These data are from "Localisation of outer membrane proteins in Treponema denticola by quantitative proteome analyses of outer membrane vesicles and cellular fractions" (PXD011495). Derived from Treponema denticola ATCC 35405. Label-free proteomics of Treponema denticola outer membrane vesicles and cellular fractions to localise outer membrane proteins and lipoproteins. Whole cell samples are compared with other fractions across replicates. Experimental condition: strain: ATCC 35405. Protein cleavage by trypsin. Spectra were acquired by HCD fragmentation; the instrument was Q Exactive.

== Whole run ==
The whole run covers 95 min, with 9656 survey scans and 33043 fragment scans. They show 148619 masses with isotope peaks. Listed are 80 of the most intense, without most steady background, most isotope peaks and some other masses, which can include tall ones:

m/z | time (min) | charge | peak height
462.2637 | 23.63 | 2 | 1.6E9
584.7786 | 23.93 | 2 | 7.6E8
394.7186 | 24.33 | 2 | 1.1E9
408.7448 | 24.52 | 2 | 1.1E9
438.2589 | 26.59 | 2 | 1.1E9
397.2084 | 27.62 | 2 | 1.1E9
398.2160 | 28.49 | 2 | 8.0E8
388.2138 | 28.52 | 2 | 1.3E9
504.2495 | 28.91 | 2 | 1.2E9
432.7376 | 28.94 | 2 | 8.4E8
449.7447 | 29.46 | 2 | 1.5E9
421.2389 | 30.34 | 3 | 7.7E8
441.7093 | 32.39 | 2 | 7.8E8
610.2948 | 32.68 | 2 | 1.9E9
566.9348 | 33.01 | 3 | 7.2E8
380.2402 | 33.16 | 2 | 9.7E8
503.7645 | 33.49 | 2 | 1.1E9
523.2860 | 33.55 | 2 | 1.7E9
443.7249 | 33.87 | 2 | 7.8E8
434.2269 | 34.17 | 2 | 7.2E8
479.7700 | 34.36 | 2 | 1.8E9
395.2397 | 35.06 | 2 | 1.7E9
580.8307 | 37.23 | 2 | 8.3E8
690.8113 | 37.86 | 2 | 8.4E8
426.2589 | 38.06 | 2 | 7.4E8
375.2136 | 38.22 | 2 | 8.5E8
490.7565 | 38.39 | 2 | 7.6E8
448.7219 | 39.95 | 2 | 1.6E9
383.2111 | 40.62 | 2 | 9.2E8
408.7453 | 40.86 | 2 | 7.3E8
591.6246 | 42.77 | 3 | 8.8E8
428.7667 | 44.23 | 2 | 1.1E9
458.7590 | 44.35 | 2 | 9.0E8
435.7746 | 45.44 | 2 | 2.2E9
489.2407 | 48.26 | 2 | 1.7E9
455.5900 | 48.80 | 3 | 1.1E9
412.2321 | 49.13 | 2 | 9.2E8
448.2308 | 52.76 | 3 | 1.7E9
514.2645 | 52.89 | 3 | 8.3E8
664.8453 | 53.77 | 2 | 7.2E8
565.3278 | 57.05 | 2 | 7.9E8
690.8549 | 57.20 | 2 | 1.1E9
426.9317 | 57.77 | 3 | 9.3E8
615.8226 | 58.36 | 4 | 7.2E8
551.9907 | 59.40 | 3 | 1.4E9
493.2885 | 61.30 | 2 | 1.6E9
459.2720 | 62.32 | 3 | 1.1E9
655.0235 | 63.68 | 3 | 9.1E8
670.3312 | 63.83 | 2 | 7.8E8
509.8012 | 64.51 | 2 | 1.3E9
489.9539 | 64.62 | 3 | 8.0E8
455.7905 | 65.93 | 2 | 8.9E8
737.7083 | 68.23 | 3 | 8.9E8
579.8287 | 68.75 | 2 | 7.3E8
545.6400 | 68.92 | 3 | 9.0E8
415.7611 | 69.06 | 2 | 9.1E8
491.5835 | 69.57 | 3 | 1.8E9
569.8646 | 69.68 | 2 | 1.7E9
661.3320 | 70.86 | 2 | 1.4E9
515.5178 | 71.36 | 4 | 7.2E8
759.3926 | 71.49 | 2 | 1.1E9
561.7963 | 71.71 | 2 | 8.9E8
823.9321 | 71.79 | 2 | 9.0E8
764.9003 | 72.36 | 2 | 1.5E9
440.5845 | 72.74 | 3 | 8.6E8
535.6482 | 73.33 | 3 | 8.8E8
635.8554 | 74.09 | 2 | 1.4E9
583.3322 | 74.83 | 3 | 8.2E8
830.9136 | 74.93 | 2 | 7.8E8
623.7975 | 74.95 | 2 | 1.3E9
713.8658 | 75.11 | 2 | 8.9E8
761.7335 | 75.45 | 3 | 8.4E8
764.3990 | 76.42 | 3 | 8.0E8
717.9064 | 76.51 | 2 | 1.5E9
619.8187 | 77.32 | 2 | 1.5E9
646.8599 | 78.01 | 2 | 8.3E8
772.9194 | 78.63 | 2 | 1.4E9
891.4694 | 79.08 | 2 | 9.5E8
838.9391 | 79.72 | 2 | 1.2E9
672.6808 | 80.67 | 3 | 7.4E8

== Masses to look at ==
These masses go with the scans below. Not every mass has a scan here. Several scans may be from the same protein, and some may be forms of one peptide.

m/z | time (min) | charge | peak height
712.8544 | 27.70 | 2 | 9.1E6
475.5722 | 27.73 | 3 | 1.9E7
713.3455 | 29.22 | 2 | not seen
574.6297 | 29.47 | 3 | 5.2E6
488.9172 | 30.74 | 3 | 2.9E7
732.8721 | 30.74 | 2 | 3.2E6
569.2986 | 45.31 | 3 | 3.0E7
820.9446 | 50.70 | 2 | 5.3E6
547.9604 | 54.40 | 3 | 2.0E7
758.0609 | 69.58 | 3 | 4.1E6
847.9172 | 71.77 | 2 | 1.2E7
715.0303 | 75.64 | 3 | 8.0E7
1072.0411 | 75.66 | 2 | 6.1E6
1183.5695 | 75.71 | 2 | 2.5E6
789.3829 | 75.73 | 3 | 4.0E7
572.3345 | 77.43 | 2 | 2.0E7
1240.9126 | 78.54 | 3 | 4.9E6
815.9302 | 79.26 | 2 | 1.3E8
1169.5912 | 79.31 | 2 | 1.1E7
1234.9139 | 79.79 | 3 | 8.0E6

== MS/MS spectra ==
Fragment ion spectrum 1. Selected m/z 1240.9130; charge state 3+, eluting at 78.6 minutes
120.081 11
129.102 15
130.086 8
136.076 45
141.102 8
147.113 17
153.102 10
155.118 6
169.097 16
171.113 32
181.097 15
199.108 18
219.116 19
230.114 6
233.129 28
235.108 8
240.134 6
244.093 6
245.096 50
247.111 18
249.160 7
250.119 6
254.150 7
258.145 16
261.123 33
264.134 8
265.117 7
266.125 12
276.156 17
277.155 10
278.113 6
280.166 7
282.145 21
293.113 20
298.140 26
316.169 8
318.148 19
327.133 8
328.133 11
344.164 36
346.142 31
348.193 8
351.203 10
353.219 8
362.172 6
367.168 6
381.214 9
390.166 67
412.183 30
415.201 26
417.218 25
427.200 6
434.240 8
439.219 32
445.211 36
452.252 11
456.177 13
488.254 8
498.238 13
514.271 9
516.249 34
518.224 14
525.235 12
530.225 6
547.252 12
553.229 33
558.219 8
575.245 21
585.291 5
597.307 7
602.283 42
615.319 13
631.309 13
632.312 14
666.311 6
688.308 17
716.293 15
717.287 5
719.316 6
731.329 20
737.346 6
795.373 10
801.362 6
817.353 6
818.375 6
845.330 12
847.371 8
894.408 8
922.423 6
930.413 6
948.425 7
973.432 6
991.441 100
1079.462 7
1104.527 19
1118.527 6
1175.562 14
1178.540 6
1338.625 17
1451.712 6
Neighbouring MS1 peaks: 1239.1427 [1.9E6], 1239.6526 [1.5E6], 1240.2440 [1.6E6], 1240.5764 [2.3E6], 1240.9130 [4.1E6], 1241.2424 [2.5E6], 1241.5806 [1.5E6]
Identified fragments:
immonium F	120.081
y1-H2O	129.102
y1-NH3	130.086
immonium Y	136.076
y1	147.113
a2	171.113
b2-H2O	181.097
b2	199.108
y2-H2O	258.145
y2	276.156
b3-CH4SO	282.145
internal PAE	298.140
a3	318.148
b3-H2O	328.133
internal PM(+15.99)V	344.164
b3	346.142
internal IYA	348.193
internal VFD	362.172
b4-CH4SO	381.214
internal PYE	390.166
internal PAEN	412.183
internal PM(+15.99)VA	415.201
a4	417.218
b4-H2O	427.200
y3	439.219
b4	445.211
b5-CH4SO	452.252
internal YEY	456.177
a5	488.254
b5-H2O	498.238
internal PM(+15.99)VAV	514.271
b5	516.249
internal PYEY	553.229
internal PAENY	575.245
b6-H2O	597.307
y4	602.283
b6	615.319
internal PYEYY	716.293
y5	731.329
internal PYEYYE	845.330
b17-H2O 2+	922.423
y7-H2O	973.432
y7	991.441
y8	1104.527
y9	1175.562
y10	1338.625
y11	1451.712
Ranking:
#1 TPM(+15.99)VAVFDTAFHQTMPAENYIYALPYEYYEK via the M+2 peak (strong)
Protein: Acetate kinase (ackA, Q73P66)

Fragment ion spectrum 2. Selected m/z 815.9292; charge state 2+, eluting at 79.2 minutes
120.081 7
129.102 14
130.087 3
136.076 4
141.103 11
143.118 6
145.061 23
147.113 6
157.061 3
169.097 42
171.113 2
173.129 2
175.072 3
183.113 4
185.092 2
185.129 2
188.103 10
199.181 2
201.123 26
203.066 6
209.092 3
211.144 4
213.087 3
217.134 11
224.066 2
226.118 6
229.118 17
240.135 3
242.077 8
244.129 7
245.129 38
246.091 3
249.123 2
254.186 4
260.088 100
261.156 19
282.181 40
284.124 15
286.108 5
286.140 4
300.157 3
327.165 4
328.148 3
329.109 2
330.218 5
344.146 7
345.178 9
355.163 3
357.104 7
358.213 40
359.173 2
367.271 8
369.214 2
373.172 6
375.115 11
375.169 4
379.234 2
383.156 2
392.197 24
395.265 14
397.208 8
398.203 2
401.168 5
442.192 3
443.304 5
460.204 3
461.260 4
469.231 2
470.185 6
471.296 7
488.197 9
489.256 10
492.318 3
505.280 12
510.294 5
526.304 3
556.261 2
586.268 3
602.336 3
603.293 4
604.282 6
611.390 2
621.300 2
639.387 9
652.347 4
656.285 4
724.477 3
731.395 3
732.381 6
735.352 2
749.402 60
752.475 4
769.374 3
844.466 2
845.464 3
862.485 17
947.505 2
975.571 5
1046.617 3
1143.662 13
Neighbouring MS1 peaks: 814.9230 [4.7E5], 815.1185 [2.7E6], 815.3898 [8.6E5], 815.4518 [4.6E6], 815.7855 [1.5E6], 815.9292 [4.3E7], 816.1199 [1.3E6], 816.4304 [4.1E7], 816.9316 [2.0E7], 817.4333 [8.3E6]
Identified fragments:
immonium F	120.081
y1-H2O	129.102
y1-NH3	130.087
internal PA-CO	141.103
b2	145.061
y1	147.113
internal PA	169.097
internal DP-CO	185.092
internal AI	185.129
internal DL-CO	201.123
internal LP	211.144
internal DP	213.087
internal PF-CO	217.134
internal DL	229.118
b3-H2O	242.077
y2-NH3	244.129
internal PF	245.129
internal MN	246.091
b3	260.088
y2	261.156
internal PAI	282.181
internal DPA	284.124
internal GDL	286.140
internal DLD	344.146
a4	345.178
b4-H2O	355.163
internal LPF	358.213
internal IMN	359.173
b4	373.172
y3-NH3	375.169
y3	392.197
internal PAIL	395.265
internal LDPA	397.208
internal GDLD	401.168
a5	460.204
b5-H2O	470.185
internal ILPF	471.296
b5	488.197
internal PFIM	489.256
internal PAILP	492.318
y4	505.280
internal PFIMN	603.293
internal PAILPF	639.387
y5	652.347
b7	656.285
y6-NH3	732.381
y6	749.402
b8	769.374
y7-NH3	845.464
y7	862.485
y8	975.571
y10	1143.662
Ranking:
#1 SGDLDPAILPFIMNK (very strong)
Protein: Acetate kinase (ackA, Q73P66)

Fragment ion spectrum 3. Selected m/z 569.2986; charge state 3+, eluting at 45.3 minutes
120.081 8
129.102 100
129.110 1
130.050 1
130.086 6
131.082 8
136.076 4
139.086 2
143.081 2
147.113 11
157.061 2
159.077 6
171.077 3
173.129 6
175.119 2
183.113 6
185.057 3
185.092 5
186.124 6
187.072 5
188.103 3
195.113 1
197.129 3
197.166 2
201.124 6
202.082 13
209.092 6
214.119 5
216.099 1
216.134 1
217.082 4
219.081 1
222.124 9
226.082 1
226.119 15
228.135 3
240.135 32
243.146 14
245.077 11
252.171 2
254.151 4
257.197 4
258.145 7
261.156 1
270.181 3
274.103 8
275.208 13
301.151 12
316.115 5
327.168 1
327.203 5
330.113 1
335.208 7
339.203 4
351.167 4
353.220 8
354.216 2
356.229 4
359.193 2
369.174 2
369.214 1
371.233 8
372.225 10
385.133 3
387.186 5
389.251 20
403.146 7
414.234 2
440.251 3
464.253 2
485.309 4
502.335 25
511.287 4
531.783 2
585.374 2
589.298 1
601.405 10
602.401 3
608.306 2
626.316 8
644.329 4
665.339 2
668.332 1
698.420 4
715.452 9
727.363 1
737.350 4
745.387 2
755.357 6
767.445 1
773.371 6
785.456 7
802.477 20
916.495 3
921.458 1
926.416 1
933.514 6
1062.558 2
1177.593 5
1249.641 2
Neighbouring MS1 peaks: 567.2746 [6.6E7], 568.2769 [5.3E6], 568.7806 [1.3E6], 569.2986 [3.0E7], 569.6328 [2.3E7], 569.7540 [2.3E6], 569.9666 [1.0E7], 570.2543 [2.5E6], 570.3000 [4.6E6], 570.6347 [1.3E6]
Identified fragments:
y1-H2O	129.102
y1-NH3	130.086
y1	147.113
b2-H2O	240.135
y2-H2O	257.197
b2	258.145
internal SAD	274.103
y2	275.208
internal SNV	301.151
internal ADE	316.115
internal NVL	327.203
b3-H2O	353.220
internal LNK	356.229
b3	371.233
y3-NH3	372.225
b7 2+	387.186
y3	389.251
internal SADE	403.146
internal SNVL	414.234
b4-H2O	440.251
y4-NH3	485.309
y4	502.335
b5-H2O	511.287
y9 2+	531.783
y10 2+	589.298
y5	601.405
b6-H2O	626.316
b6	644.329
y12 2+	668.332
y6-NH3	698.420
y6	715.452
b7-H2O	755.357
b7	773.371
y7-NH3	785.456
y7	802.477
y8-NH3	916.495
y8	933.514
y9	1062.558
y10	1177.593
Ranking:
#1 EKLSADEMSNVLNKK (very strong)
Protein: Acetate kinase (ackA, Q73P66)

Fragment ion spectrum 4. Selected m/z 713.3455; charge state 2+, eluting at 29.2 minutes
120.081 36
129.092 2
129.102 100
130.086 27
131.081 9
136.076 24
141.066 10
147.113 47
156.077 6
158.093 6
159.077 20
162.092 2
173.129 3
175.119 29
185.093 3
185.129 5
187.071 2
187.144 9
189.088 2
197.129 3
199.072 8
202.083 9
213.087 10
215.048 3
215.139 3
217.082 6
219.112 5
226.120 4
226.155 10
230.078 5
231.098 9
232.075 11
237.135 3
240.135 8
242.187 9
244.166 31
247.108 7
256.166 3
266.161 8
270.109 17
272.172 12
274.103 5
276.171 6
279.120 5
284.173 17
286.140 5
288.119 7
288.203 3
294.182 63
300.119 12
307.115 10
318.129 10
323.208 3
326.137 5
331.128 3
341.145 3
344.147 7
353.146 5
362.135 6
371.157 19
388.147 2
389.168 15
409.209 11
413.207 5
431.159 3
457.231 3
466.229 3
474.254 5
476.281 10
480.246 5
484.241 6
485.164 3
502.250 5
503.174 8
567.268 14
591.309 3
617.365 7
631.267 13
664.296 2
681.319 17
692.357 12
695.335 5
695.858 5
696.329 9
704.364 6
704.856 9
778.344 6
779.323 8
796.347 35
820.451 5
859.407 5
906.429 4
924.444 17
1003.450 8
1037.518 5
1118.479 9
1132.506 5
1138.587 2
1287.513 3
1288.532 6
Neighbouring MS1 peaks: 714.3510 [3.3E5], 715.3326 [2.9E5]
Identified fragments:
immonium F	120.081
y1-H2O	129.102
y1-NH3	130.086
a2	131.081
b2-H2O	141.066
y1	147.113
b2	159.077
internal AD	187.071
internal TL-CO	187.144
internal SE-CO	189.088
internal TL-H2O	197.129
internal SE-H2O	199.072
internal NS	202.083
internal ET-H2O	213.087
internal TL	215.139
internal SE	217.082
internal N(+0.98)N	230.078
internal ET	231.098
internal LK	242.187
b3-H2O	270.109
internal SAD	274.103
y2-H2O	276.171
b3	288.119
y2	294.182
internal SET-H2O	300.119
internal SET	318.129
b4-H2O	371.157
internal N(+0.98)NSA	388.147
b4	389.168
y3	409.209
a5	474.254
y4	480.246
b5-H2O	484.241
b5	502.250
y6-NH3	664.296
y6	681.319
y7-H2O	778.344
y7-NH3	779.323
y7	796.347
b8	859.407
y8-H2O	906.429
y8	924.444
y9	1037.518
b11	1132.506
y10	1138.587
Ranking:
#1 ASETLKN(+0.98)NSADFK (strong)
Protein: Acetate kinase (ackA, Q73P66)

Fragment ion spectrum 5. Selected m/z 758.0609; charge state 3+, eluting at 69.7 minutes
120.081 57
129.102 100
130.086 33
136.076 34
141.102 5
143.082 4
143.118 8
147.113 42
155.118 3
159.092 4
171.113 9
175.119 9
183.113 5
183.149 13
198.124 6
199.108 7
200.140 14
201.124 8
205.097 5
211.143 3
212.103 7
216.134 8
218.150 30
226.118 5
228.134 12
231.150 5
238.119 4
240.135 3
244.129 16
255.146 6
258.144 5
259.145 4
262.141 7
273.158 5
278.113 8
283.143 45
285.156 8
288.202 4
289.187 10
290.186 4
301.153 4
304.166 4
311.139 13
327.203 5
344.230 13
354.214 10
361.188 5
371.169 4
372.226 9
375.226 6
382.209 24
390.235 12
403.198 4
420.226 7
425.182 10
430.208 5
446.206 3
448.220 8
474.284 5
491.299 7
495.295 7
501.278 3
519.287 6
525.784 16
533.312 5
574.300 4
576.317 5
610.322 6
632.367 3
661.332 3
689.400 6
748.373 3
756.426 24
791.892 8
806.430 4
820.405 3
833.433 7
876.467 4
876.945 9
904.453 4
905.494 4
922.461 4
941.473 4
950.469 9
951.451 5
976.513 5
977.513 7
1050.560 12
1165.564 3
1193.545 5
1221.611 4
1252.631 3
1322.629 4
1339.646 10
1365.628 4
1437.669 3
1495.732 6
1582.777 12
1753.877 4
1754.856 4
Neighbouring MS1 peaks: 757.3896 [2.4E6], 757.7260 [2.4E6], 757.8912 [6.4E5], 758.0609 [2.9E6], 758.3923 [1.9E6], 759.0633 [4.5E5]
Identified fragments:
immonium F	120.081
y1-H2O	129.102
y1-NH3	130.086
y1	147.113
b2-H2O	198.124
b2-NH3	199.108
y2-H2O	200.140
y2-NH3	201.124
b2	216.134
y2	218.150
internal SGV-H2O	226.118
internal GIS-H2O	240.135
internal SGV	244.129
b3-H2O	255.146
internal GIS	258.144
b3	273.158
y3	289.187
internal GVF	304.166
a4	344.230
b4-H2O	354.214
internal GVFG	361.188
b4	372.226
y4	390.235
a5	491.299
b5-H2O	501.278
b5	519.287
y9 2+	525.784
y10-H2O 2+	574.300
b6	576.317
y6	632.367
y12-H2O 2+	661.332
b7	689.400
y14 2+	748.373
y15 2+	791.892
b16 2+	820.405
b17 2+	876.945
b18 2+	941.473
y18 2+	950.469
y9	1050.560
y10	1165.564
b13	1221.611
y11	1252.631
y12-NH3	1322.629
y12	1339.646
y14	1495.732
y15	1582.777
Ranking:
#1 KSGVFGISGVSSDFRDIETAAK via the M+1 peak (very strong)
Protein: Acetate kinase (ackA, Q73P66)

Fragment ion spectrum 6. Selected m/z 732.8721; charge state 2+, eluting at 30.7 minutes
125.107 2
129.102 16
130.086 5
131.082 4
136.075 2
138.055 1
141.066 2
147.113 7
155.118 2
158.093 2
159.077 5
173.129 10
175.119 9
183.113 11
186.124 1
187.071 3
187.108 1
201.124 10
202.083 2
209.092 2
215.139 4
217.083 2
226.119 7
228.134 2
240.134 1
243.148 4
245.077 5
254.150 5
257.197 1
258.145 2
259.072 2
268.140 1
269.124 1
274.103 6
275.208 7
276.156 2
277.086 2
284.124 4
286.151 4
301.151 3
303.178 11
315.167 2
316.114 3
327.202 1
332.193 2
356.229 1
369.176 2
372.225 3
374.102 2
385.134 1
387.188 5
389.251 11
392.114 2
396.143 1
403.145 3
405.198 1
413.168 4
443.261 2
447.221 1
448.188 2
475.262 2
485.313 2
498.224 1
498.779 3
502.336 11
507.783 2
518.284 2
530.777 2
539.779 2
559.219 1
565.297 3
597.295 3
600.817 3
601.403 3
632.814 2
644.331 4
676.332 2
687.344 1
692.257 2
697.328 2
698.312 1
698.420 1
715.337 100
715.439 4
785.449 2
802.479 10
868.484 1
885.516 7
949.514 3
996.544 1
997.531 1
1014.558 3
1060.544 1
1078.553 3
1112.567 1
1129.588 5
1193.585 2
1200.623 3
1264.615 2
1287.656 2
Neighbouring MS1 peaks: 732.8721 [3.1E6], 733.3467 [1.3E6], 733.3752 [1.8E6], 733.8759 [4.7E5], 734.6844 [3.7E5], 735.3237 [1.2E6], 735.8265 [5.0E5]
Against scan 3, this peptide measures about 241.14 Da lighter. The peaks in common include that scan's y1, y2, y3, y4, y5 and y7.
Identified fragments:
y1-H2O	129.102
y1-NH3	130.086
y1	147.113
a2	173.129
b2-H2O	183.113
b2	201.124
b3-H2O	254.150
y2-H2O	257.197
internal SAD	274.103
y2	275.208
internal SNV	301.151
internal ADE	316.114
internal NVL	327.202
internal LNK	356.229
b4-H2O	369.176
y3-NH3	372.225
internal DEM(+15.99)-H2O	374.102
b4	387.188
y3	389.251
internal DEM(+15.99)	392.114
internal SADE	403.145
y8-CH4SO 2+	443.261
internal M(+15.99)SNV	448.188
y8 2+	475.262
y4-NH3	485.313
b5-H2O	498.224
y4	502.336
y9-CH4SO 2+	507.783
y9-H2O 2+	530.777
y9 2+	539.779
y10-CH4SO 2+	565.297
y10 2+	597.295
y11-CH4SO 2+	600.817
y5	601.403
y11 2+	632.814
y12-CH4SO 2+	644.331
y12 2+	676.332
y6-NH3	698.420
y7-NH3	785.449
y7	802.479
y8-CH4SO	885.516
y8	949.514
y9-CH4SO	1014.558
y9-H2O	1060.544
y9	1078.553
y10-CH4SO	1129.588
y10	1193.585
y11-CH4SO	1200.623
y11	1264.615
y12-CH4SO	1287.656
Ranking:
#1 LSADEM(+15.99)SNVLNKK (very strong)
Protein: Acetate kinase (ackA, Q73P66)

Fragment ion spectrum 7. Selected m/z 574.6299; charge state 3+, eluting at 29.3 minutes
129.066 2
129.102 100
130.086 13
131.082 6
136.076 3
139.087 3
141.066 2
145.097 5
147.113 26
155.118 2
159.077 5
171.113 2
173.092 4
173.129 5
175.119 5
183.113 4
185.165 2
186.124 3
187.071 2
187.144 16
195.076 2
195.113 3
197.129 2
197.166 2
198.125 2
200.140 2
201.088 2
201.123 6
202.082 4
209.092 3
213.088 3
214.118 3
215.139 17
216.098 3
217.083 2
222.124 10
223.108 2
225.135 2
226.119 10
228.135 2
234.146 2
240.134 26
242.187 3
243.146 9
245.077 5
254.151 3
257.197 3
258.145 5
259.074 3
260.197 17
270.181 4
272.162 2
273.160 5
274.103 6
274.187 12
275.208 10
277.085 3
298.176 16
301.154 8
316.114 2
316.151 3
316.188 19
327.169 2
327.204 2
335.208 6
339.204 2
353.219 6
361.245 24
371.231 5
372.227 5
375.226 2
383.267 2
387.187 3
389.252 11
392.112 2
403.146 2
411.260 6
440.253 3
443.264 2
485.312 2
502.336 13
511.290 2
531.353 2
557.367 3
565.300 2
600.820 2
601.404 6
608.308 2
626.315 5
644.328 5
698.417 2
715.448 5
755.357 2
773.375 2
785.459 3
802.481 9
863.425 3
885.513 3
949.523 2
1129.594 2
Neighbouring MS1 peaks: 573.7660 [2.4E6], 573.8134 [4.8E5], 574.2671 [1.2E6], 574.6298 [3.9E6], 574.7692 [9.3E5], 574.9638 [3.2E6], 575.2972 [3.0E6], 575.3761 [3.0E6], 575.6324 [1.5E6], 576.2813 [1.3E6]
Compared with scan 3, this peptide measures about 15.99 Da heavier. Shared peaks include scan 3's b7 2+, y1, y2, y3, y4, y5, y6 and y7. Moved by the same mass: that scan's y8 to 949.523.
Identified fragments:
y1-H2O	129.102
y1-NH3	130.086
y1	147.113
b2-H2O	240.134
internal LSA-H2O	254.151
y2-H2O	257.197
b2	258.145
internal LSA	272.162
internal SAD	274.103
y2	275.208
internal SNV	301.154
internal ADE	316.114
internal NVL	327.204
b3-H2O	353.219
b3	371.231
y3-NH3	372.227
b7 2+	387.187
y3	389.252
internal DEM(+15.99)	392.112
internal SADE	403.146
b4-H2O	440.253
y4-NH3	485.312
y4	502.336
b5-H2O	511.290
y5	601.404
b6-H2O	626.315
b6	644.328
y6-NH3	698.417
y6	715.448
b7-H2O	755.357
b7	773.375
y7-NH3	785.459
y7	802.481
y8-CH4SO	885.513
y8	949.523
y10-CH4SO	1129.594
Ranking:
#1 EKLSADEM(+15.99)SNVLNKK (very strong)
Protein: Acetate kinase (ackA, Q73P66)

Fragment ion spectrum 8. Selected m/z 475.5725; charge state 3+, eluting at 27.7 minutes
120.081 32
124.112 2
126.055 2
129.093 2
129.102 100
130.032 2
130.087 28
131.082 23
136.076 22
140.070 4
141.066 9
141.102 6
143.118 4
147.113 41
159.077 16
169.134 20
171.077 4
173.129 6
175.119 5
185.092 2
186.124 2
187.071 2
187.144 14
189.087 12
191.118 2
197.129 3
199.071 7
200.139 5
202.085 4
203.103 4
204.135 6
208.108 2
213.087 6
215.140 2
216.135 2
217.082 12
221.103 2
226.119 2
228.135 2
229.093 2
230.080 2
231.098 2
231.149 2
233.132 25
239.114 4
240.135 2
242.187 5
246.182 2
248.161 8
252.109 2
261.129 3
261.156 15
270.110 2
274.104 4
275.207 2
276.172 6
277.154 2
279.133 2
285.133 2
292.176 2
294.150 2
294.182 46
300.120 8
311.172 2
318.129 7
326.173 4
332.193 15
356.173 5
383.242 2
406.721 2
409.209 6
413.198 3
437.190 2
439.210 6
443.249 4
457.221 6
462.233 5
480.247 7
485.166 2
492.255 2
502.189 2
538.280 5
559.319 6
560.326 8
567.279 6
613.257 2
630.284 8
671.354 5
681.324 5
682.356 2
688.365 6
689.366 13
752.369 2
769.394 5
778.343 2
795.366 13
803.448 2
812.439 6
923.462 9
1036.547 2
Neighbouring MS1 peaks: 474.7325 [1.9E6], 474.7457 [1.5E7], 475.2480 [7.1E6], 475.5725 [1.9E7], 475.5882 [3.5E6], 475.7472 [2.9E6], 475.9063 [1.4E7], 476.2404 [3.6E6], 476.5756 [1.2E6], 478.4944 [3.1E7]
Against scan 4, the neutral mass is about 0.98 Da lighter. Shared peaks include scan 4's b2, y1, y2, y3, y4 and y6. Shifted by that mass: scan 4's y7 to 795.366, y8 to 923.462, y9 to 1036.547.
Identified fragments:
immonium F	120.081
y1-H2O	129.102
y1-NH3	130.087
a2	131.082
b2-H2O	141.066
y1	147.113
b2	159.077
b3-H2O	270.110
internal SAD	274.104
y2-H2O	276.172
y2-NH3	277.154
y2	294.182
internal SET-H2O	300.120
internal SET	318.129
y3	409.209
y8 2+	462.233
y4	480.247
y5	567.279
y6	681.324
y7-NH3	778.343
y7	795.366
y8	923.462
y9	1036.547
Ranking:
#1 ASETLKNNSADFK (very strong)
Protein: Acetate kinase (ackA, Q73P66)

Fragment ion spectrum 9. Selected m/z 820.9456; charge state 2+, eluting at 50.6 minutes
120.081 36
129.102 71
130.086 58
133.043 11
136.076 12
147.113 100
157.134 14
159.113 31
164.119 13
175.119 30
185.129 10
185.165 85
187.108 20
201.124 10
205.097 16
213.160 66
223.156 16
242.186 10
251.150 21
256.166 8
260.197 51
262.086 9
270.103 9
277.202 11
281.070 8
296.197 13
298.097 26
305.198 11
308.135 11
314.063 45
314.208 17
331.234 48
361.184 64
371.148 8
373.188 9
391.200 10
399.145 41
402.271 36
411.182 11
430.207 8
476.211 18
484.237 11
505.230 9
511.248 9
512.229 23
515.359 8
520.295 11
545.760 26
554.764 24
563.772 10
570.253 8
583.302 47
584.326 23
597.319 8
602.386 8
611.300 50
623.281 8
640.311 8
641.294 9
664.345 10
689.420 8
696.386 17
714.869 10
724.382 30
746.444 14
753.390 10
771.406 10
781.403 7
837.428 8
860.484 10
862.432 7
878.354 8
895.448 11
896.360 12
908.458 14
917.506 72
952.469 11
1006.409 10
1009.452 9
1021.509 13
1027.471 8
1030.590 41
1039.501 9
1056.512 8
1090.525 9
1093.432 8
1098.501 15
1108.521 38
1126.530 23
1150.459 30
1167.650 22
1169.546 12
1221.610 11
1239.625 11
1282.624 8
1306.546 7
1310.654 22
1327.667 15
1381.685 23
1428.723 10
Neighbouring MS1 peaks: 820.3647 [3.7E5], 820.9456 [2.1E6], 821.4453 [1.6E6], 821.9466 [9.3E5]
Identified fragments:
y1-H2O	129.102
y1-NH3	130.086
immonium C(cam)	133.043
y1	147.113
internal LA-CO	157.134
internal LA	185.129
a2	185.165
internal SL	201.124
b2	213.160
internal HL-CO	223.156
y2-H2O	242.186
internal HL	251.150
internal LAA	256.166
y2	260.197
internal TC(+57.02)	262.086
internal C(+57.02)H-CO	270.103
b3-H2O	296.197
internal C(+57.02)H	298.097
b3	314.208
y3	331.234
internal TC(+57.02)H	399.145
y4	402.271
internal C(+57.02)HL	411.182
b10-H2O 2+	511.248
internal ITC(+57.02)H	512.229
y5	515.359
b11-H2O 2+	554.764
b11 2+	563.772
a5	583.302
y12 2+	584.326
y6	602.386
b5	611.300
y13 2+	664.345
y7	689.420
a6	696.386
y14 2+	714.869
b6	724.382
y8	746.444
y15 2+	771.406
b7	781.403
y9	860.484
b8	895.448
y10	917.506
b9	952.469
y11	1030.590
b10	1039.501
b11-H2O	1108.521
b11	1126.530
y12	1167.650
b12-H2O	1221.610
b12	1239.625
b13	1310.654
b14	1381.685
y14	1428.723
Ranking:
#1 VITC(+57.02)HLGNGSSLAAIK (very strong)
Protein: Acetate kinase (ackA, Q73P66)

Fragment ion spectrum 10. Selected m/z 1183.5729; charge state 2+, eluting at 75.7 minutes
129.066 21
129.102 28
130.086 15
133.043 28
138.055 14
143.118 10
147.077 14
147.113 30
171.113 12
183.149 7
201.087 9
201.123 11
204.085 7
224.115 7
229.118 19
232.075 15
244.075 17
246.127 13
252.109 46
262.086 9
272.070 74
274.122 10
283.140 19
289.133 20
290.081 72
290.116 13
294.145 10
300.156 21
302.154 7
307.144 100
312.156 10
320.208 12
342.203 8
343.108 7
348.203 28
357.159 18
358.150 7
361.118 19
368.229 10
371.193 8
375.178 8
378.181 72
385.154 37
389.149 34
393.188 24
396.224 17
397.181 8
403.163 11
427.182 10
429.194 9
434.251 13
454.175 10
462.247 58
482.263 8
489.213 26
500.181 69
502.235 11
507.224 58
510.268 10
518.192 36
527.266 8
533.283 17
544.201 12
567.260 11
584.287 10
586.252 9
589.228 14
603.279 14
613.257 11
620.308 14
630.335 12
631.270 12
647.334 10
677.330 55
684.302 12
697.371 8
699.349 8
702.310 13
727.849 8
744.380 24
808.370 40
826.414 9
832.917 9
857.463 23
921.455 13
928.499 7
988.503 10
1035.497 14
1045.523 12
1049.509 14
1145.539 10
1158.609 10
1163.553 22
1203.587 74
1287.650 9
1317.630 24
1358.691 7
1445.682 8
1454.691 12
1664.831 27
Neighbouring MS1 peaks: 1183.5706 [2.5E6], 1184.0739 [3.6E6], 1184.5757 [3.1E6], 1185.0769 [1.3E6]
Identified fragments:
y1-H2O	129.102
y1-NH3	130.086
immonium C(cam)	133.043
internal GI-CO	143.118
y1	147.113
internal GI	171.113
internal EA	201.087
internal ID-CO	201.123
internal HN-CO	224.115
internal ID	229.118
internal AC(+57.02)	232.075
internal C(+57.02)I-CO	246.127
internal HN	252.109
a2	262.086
b2-H2O	272.070
internal C(+57.02)I	274.122
internal NPA	283.140
y2-H2O	289.133
b2	290.081
y2-NH3	290.116
internal DLA	300.156
internal IMG	302.154
y2	307.144
internal IDL	342.203
internal EAC(+57.02)-H2O	343.108
internal PLH	348.203
internal EAC(+57.02)	361.118
internal GIEA	371.193
y3	378.181
b3-H2O	385.154
internal C(+57.02)ID	389.149
internal PANI	396.224
internal NPAN	397.181
b3	403.163
internal PLHN	462.247
y4-H2O	489.213
b4-H2O	500.181
internal C(+57.02)IDL	502.235
y4	507.224
b4	518.192
internal PANIM	527.266
internal PANIMG	584.287
y5-NH3	603.279
y5	620.308
internal PLHNPA	630.335
y6	677.330
b6-H2O	684.302
b6	702.310
y13 2+	727.849
y7	808.370
y15 2+	832.917
y8	921.455
y9	1035.497
b9	1049.509
b10-H2O	1145.539
b10	1163.553
y11	1203.587
y12	1317.630
b13	1445.682
y13	1454.691
y15	1664.831
Ranking:
#1 EC(+57.02)IDLAPLHNPANIMGIEAC(+57.02)K (very strong)
Protein: Acetate kinase (ackA, Q73P66)

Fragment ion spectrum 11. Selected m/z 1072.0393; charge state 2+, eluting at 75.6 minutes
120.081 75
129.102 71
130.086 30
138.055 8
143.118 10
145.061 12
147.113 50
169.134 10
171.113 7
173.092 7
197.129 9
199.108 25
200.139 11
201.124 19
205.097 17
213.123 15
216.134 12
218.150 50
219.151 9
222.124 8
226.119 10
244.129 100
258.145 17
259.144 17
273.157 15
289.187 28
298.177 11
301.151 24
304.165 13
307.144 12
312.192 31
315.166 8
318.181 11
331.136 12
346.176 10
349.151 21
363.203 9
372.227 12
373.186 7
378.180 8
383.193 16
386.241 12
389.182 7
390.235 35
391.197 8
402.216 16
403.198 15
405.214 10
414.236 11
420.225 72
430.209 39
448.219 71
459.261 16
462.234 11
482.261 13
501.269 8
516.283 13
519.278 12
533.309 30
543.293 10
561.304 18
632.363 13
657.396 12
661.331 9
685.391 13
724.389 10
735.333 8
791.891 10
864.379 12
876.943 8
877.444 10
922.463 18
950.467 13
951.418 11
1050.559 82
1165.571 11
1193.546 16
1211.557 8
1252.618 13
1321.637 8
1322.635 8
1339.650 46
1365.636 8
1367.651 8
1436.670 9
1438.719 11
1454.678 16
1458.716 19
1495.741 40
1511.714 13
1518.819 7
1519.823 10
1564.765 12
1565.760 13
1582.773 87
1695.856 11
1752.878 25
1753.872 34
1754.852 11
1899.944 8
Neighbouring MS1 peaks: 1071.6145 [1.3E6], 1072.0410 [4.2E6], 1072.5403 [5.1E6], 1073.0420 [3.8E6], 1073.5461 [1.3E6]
Identified fragments:
immonium F	120.081
y1-H2O	129.102
y1-NH3	130.086
internal GI-CO	143.118
b2	145.061
y1	147.113
internal GI	171.113
internal TA	173.092
y2-H2O	200.139
y2-NH3	201.124
internal FG	205.097
a3	216.134
y2	218.150
y2 isotope	219.151
b3-H2O	226.119
b3	244.129
internal GIS	258.145
y3	289.187
internal GVF	304.165
internal GISG	315.166
internal FGI	318.181
a4	363.203
y4-H2O	372.227
b4-H2O	373.186
y4	390.235
b4	391.197
internal FGIS	405.214
a5	420.225
b5-H2O	430.209
b5	448.219
y5-H2O	501.269
y5	519.278
a6	533.309
b6-H2O	543.293
b6	561.304
y6	632.363
y15 2+	791.891
y17 2+	876.943
y17 2+ isotope	877.444
y9	1050.559
y11	1252.618
y12-H2O	1321.637
y12-NH3	1322.635
y12	1339.650
y13	1438.719
y14	1495.741
b15	1511.714
y15-H2O	1564.765
y15-H2O isotope	1565.760
y15	1582.773
y16	1695.856
y17	1752.878
y17 isotope	1753.872
y18	1899.944
Ranking:
#1 SGVFGISGVSSDFRDIETAAK (very strong)
Protein: Acetate kinase (ackA, Q73P66)

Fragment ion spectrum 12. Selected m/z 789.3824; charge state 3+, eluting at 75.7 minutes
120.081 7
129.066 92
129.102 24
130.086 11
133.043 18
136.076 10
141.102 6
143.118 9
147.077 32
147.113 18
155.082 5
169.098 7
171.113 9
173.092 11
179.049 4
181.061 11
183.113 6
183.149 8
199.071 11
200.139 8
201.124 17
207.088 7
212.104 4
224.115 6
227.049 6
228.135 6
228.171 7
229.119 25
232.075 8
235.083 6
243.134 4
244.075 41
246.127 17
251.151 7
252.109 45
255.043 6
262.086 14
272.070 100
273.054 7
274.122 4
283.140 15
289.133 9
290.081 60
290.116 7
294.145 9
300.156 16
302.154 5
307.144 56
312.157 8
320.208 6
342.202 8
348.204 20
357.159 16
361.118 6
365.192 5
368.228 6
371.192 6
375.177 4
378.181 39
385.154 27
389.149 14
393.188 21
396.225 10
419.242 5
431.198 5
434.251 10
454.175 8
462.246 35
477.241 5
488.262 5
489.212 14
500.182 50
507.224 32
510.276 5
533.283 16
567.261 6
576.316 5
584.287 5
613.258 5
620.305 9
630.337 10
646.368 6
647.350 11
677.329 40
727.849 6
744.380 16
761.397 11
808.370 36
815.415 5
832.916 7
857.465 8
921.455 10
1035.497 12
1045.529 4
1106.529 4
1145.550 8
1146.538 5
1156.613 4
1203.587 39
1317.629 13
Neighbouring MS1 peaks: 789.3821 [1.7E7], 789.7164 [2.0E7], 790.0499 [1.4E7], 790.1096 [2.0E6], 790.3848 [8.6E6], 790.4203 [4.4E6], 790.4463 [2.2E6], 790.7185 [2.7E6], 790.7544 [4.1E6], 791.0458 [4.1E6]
Same neutral mass as scan 10, at another charge and at about the same time. Shared peaks include scan 10's y6, y7, y8, y9, y11, y12, y13 2+ and y15 2+.
Identified fragments:
y1-H2O	129.102
y1-NH3	130.086
immonium C(cam)	133.043
internal AP-CO	141.102
internal GI-CO	143.118
y1	147.113
internal AP	169.098
internal GI	171.113
internal NI-CO	200.139
internal ID-CO	201.124
internal NP	212.104
internal HN-CO	224.115
internal NI	228.135
internal ID	229.119
internal AC(+57.02)	232.075
internal IE	243.134
internal C(+57.02)I-CO	246.127
internal LH	251.151
internal HN	252.109
a2	262.086
b2-H2O	272.070
internal C(+57.02)I	274.122
internal NPA	283.140
y2-H2O	289.133
b2	290.081
y2-NH3	290.116
internal DLA	300.156
internal IMG	302.154
y2	307.144
internal IDL	342.202
internal PLH	348.204
internal EAC(+57.02)	361.118
internal LHN	365.192
internal GIEA	371.192
y3	378.181
b3-H2O	385.154
internal C(+57.02)ID	389.149
internal PANI	396.225
internal APLH	419.242
internal MGIE	431.198
internal PLHN	462.246
y4-H2O	489.212
b4-H2O	500.182
y4	507.224
internal PANIMG	584.287
y5	620.305
internal PLHNPA	630.337
y6	677.329
y13 2+	727.849
y7	808.370
y15 2+	832.916
y8	921.455
y9	1035.497
y10	1106.529
b10-H2O	1145.550
y11	1203.587
y12	1317.629
Ranking:
#1 EC(+57.02)IDLAPLHNPANIMGIEAC(+57.02)K (very strong)
Protein: Acetate kinase (ackA, Q73P66)

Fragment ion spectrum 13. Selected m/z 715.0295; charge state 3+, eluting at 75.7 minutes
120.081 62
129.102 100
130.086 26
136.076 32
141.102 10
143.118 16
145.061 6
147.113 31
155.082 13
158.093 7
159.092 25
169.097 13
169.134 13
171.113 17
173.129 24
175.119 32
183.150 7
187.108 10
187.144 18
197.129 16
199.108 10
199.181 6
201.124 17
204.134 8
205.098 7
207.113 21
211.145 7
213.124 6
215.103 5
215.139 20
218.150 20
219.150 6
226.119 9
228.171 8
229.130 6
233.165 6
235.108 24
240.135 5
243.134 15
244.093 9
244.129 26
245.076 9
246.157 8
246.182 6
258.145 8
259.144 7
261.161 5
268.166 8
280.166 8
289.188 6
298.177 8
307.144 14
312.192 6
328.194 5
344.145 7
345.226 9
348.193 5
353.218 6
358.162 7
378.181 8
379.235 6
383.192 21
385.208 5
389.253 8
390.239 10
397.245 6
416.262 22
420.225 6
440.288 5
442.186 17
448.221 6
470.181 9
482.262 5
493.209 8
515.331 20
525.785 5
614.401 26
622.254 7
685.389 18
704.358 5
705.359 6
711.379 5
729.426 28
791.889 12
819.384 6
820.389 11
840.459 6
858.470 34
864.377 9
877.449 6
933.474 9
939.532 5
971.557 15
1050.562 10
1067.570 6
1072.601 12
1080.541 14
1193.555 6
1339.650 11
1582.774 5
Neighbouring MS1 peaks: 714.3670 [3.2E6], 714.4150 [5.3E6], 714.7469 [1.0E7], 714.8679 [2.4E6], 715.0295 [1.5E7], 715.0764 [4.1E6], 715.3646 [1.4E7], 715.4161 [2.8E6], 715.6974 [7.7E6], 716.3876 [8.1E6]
The same neutral mass as scan 11, at another charge and at about the same time. Shared peaks include scan 11's y1, y2, y3, y4, y9, y12, y15 and y15 2+.
Identified fragments:
immonium F	120.081
y1-H2O	129.102
y1-NH3	130.086
b2	145.061
y1	147.113
y4-NH3 2+	187.108
y2-NH3	201.124
y2	218.150
b3-H2O	226.119
internal GIS-H2O	240.135
b3	244.129
internal GIS	258.145
y3	289.188
internal DIE	358.162
y4	390.239
a5	420.225
b5	448.221
y9 2+	525.785
b8	705.359
y15 2+	791.889
y9	1050.562
y12	1339.650
y15	1582.774
Ranking:
#1 SGVFGISGVSSDFRDIETAAK (very strong)
Protein: Acetate kinase (ackA, Q73P66)
Likely interfering peptide: VKPVTVTGSSLTIEDVVAVAR, 3+, precursor 714.41. Ions: y1 175.119, b2 228.171, y2 246.157, y3 345.226, y4 416.262, y5 515.331, y6 614.401, y7 729.426, y8 858.470, y9 971.557, y10 1072.601

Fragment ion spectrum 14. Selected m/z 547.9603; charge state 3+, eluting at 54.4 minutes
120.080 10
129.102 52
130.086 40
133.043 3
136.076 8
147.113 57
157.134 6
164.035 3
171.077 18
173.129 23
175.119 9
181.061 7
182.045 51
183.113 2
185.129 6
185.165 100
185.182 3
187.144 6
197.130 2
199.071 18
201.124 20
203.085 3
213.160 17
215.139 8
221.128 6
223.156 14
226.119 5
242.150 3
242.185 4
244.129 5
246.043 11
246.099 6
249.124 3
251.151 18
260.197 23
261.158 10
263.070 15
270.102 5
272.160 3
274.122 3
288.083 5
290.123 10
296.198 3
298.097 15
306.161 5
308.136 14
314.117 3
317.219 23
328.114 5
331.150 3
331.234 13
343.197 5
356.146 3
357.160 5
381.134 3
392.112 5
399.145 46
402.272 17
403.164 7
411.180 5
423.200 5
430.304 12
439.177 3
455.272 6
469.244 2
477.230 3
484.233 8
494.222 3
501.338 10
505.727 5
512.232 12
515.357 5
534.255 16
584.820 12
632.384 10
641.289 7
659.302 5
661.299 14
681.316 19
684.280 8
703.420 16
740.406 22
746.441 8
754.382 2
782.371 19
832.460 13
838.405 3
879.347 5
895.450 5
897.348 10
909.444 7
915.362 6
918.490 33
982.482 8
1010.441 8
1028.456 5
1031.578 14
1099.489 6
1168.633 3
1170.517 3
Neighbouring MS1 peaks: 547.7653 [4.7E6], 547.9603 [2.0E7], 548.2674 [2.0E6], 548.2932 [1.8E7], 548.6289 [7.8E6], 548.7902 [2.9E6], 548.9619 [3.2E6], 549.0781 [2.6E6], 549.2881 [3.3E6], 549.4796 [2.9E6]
Against scan 9, the neutral mass is about 0.98 Da heavier. Shared peaks include that scan's b2, y1, y2, y3, y4, y5 and y8. Shifted by that mass, divided by the ion's charge: that scan's y10 to 918.490, y11 to 1031.578, y12 to 1168.633, y12 2+ to 584.820.
Identified fragments:
y1-H2O	129.102
y1-NH3	130.086
immonium C(cam)	133.043
y1	147.113
a2	185.165
b2	213.160
y2-H2O	242.185
y2	260.197
internal SLA	272.160
b3-H2O	296.198
y3	331.234
internal SLAA	343.197
internal TC(+57.02)H-H2O	381.134
internal TC(+57.02)H	399.145
y4	402.272
internal C(+57.02)HL	411.180
internal HLGN(+0.98)	423.200
b9 2+	477.230
b10-NH3 2+	512.232
y5	515.357
y12 2+	584.820
y8	746.441
y10	918.490
y11	1031.578
y12	1168.633
Ranking:
#1 VITC(+57.02)HLGN(+0.98)GSSLAAIK (very strong)
Protein: Acetate kinase (ackA, Q73P66)

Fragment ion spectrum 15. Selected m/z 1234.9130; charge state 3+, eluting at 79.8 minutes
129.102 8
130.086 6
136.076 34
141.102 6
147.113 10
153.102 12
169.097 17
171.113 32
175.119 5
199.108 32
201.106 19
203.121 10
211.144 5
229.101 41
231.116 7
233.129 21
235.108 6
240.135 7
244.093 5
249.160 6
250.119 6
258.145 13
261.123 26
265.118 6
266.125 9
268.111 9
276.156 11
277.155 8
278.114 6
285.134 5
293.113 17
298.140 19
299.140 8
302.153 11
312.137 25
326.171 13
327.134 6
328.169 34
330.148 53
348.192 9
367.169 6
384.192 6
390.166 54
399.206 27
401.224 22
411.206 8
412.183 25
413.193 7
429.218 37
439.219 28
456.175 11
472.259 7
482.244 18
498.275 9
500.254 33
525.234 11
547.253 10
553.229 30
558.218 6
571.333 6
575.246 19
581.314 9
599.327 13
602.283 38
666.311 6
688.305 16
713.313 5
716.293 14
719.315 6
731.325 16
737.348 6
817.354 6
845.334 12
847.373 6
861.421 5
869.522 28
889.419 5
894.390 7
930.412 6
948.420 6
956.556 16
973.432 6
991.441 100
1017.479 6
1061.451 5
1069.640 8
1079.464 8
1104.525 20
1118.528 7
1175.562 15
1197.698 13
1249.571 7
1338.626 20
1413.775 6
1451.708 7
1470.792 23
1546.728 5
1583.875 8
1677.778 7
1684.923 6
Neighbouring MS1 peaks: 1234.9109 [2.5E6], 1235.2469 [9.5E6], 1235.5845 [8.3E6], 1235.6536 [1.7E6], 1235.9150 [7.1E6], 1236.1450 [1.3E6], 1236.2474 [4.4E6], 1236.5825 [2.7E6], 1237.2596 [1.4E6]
Identified fragments:
y1-H2O	129.102
y1-NH3	130.086
immonium Y	136.076
internal PA-CO	141.102
y1	147.113
internal PA	169.097
a2	171.113
b2	199.108
internal PM-CO	201.106
internal MV-CO	203.121
internal LP	211.144
internal PM	229.101
internal MV	231.116
internal PY-CO	233.129
internal YA	235.108
internal EN	244.093
internal YI-CO	249.160
internal NY-CO	250.119
y2-H2O	258.145
internal PY	261.123
internal YE-CO	265.118
internal HQ	266.125
y2	276.156
internal YI	277.155
internal NY	278.114
internal FH	285.134
internal YE	293.113
internal PAE	298.140
internal YY-CO	299.140
a3	302.153
b3-H2O	312.137
internal YY	327.134
internal PMV	328.169
b3	330.148
internal IYA	348.192
internal PYE	390.166
internal PMVA	399.206
a4	401.224
b4-H2O	411.206
internal PAEN	412.183
internal FHQ	413.193
b4	429.218
y3	439.219
internal YEY	456.175
a5	472.259
b5-H2O	482.244
internal PMVAV	498.275
b5	500.254
internal PYEY	553.229
internal PAENY	575.246
b6-H2O	581.314
b6	599.327
y4	602.283
y5-H2O	713.313
internal PYEYY	716.293
y5	731.325
internal PYEYYE	845.334
b8	861.421
y6	894.390
y7-H2O	973.432
y7	991.441
y8	1104.525
y9	1175.562
y10	1338.626
y11	1451.708
b14	1546.728
b15	1677.778
Ranking:
#1 TPMVAVFDTAFHQTMPAENYIYALPYEYYEK (very strong)
Protein: Acetate kinase (ackA, Q73P66)

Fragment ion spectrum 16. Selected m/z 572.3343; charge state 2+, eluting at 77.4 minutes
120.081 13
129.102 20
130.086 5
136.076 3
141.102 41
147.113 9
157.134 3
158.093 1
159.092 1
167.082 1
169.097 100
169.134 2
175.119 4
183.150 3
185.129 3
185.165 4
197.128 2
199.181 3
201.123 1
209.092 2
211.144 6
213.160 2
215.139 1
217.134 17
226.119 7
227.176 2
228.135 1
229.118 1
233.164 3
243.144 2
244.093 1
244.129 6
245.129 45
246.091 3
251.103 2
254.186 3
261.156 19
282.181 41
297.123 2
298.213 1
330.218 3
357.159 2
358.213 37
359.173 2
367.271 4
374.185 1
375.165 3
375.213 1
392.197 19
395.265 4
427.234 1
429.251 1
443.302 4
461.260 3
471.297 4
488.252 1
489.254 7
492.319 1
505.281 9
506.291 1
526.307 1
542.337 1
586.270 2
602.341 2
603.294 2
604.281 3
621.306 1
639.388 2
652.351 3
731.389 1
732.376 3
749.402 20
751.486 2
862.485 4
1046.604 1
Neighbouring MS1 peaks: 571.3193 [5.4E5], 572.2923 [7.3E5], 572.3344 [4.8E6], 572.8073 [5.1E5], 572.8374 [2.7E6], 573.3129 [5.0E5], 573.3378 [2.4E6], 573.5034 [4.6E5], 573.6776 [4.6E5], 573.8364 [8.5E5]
Against scan 2, the neutral mass is about 487.19 Da lighter. Recurring here: scan 2's y1, y2, y3, y4, y5, y6 and y7. Shifted by that mass: that scan's b7 to 169.097 (b2 here), b8 to 282.181 (b3 here).
Identified fragments:
immonium F	120.081
y1-H2O	129.102
y1-NH3	130.086
a2	141.102
y1	147.113
internal AI-CO	157.134
b2	169.097
internal LP-CO	183.150
internal AI	185.129
internal IL-CO	199.181
internal LP	211.144
internal PF-CO	217.134
internal IL	227.176
y2-H2O	243.144
y2-NH3	244.129
internal PF	245.129
internal MN	246.091
a3	254.186
y2	261.156
b3	282.181
internal AIL	298.213
internal LPF	358.213
internal IMN	359.173
a4	367.271
y3-H2O	374.185
y3	392.197
b4	395.265
internal ILPF	471.297
y4-NH3	488.252
internal PFIM	489.254
b5	492.319
y4	505.281
internal PFIMN	603.294
b6	639.388
y5	652.351
y6-NH3	732.376
y6	749.402
y7	862.485
y9	1046.604
Ranking:
#1 PAILPFIMNK (very strong)
Protein: Acetate kinase (ackA, Q73P66)

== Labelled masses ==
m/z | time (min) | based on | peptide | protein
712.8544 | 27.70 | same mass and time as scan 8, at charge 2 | ASETLKNNSADFK | ackA
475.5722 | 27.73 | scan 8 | ASETLKNNSADFK | ackA
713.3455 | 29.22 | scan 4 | ASETLKN(+0.98)NSADFK | ackA
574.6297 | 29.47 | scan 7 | EKLSADEM(+15.99)SNVLNKK | ackA
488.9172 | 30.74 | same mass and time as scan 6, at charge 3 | LSADEM(+15.99)SNVLNKK | ackA
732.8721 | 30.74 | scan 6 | LSADEM(+15.99)SNVLNKK | ackA
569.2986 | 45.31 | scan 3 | EKLSADEMSNVLNKK | ackA
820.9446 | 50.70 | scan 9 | VITC(+57.02)HLGNGSSLAAIK | ackA
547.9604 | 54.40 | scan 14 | VITC(+57.02)HLGN(+0.98)GSSLAAIK | ackA
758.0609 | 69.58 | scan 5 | KSGVFGISGVSSDFRDIETAAK via the M+1 peak | ackA
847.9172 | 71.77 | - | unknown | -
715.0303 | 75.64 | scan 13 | SGVFGISGVSSDFRDIETAAK | ackA
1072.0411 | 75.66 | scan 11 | SGVFGISGVSSDFRDIETAAK | ackA
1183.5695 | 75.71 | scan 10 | EC(+57.02)IDLAPLHNPANIMGIEAC(+57.02)K | ackA
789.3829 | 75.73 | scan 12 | EC(+57.02)IDLAPLHNPANIMGIEAC(+57.02)K | ackA
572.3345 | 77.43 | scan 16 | PAILPFIMNK | ackA
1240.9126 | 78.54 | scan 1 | TPM(+15.99)VAVFDTAFHQTMPAENYIYALPYEYYEK via the M+2 peak | ackA
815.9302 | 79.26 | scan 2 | SGDLDPAILPFIMNK | ackA
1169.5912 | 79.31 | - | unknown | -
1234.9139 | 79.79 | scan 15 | TPMVAVFDTAFHQTMPAENYIYALPYEYYEK | ackA

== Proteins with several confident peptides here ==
- Scans 1, 2, 3, 4, 5, 6, 7, 8, 9, 10, 11, 12, 13, 14, 15 and 16: 10 peptides of Acetate kinase (ackA, Q73P66). These scans cover residues 115-135, 141-171, 191-219 and 242-292 of its 397 residues.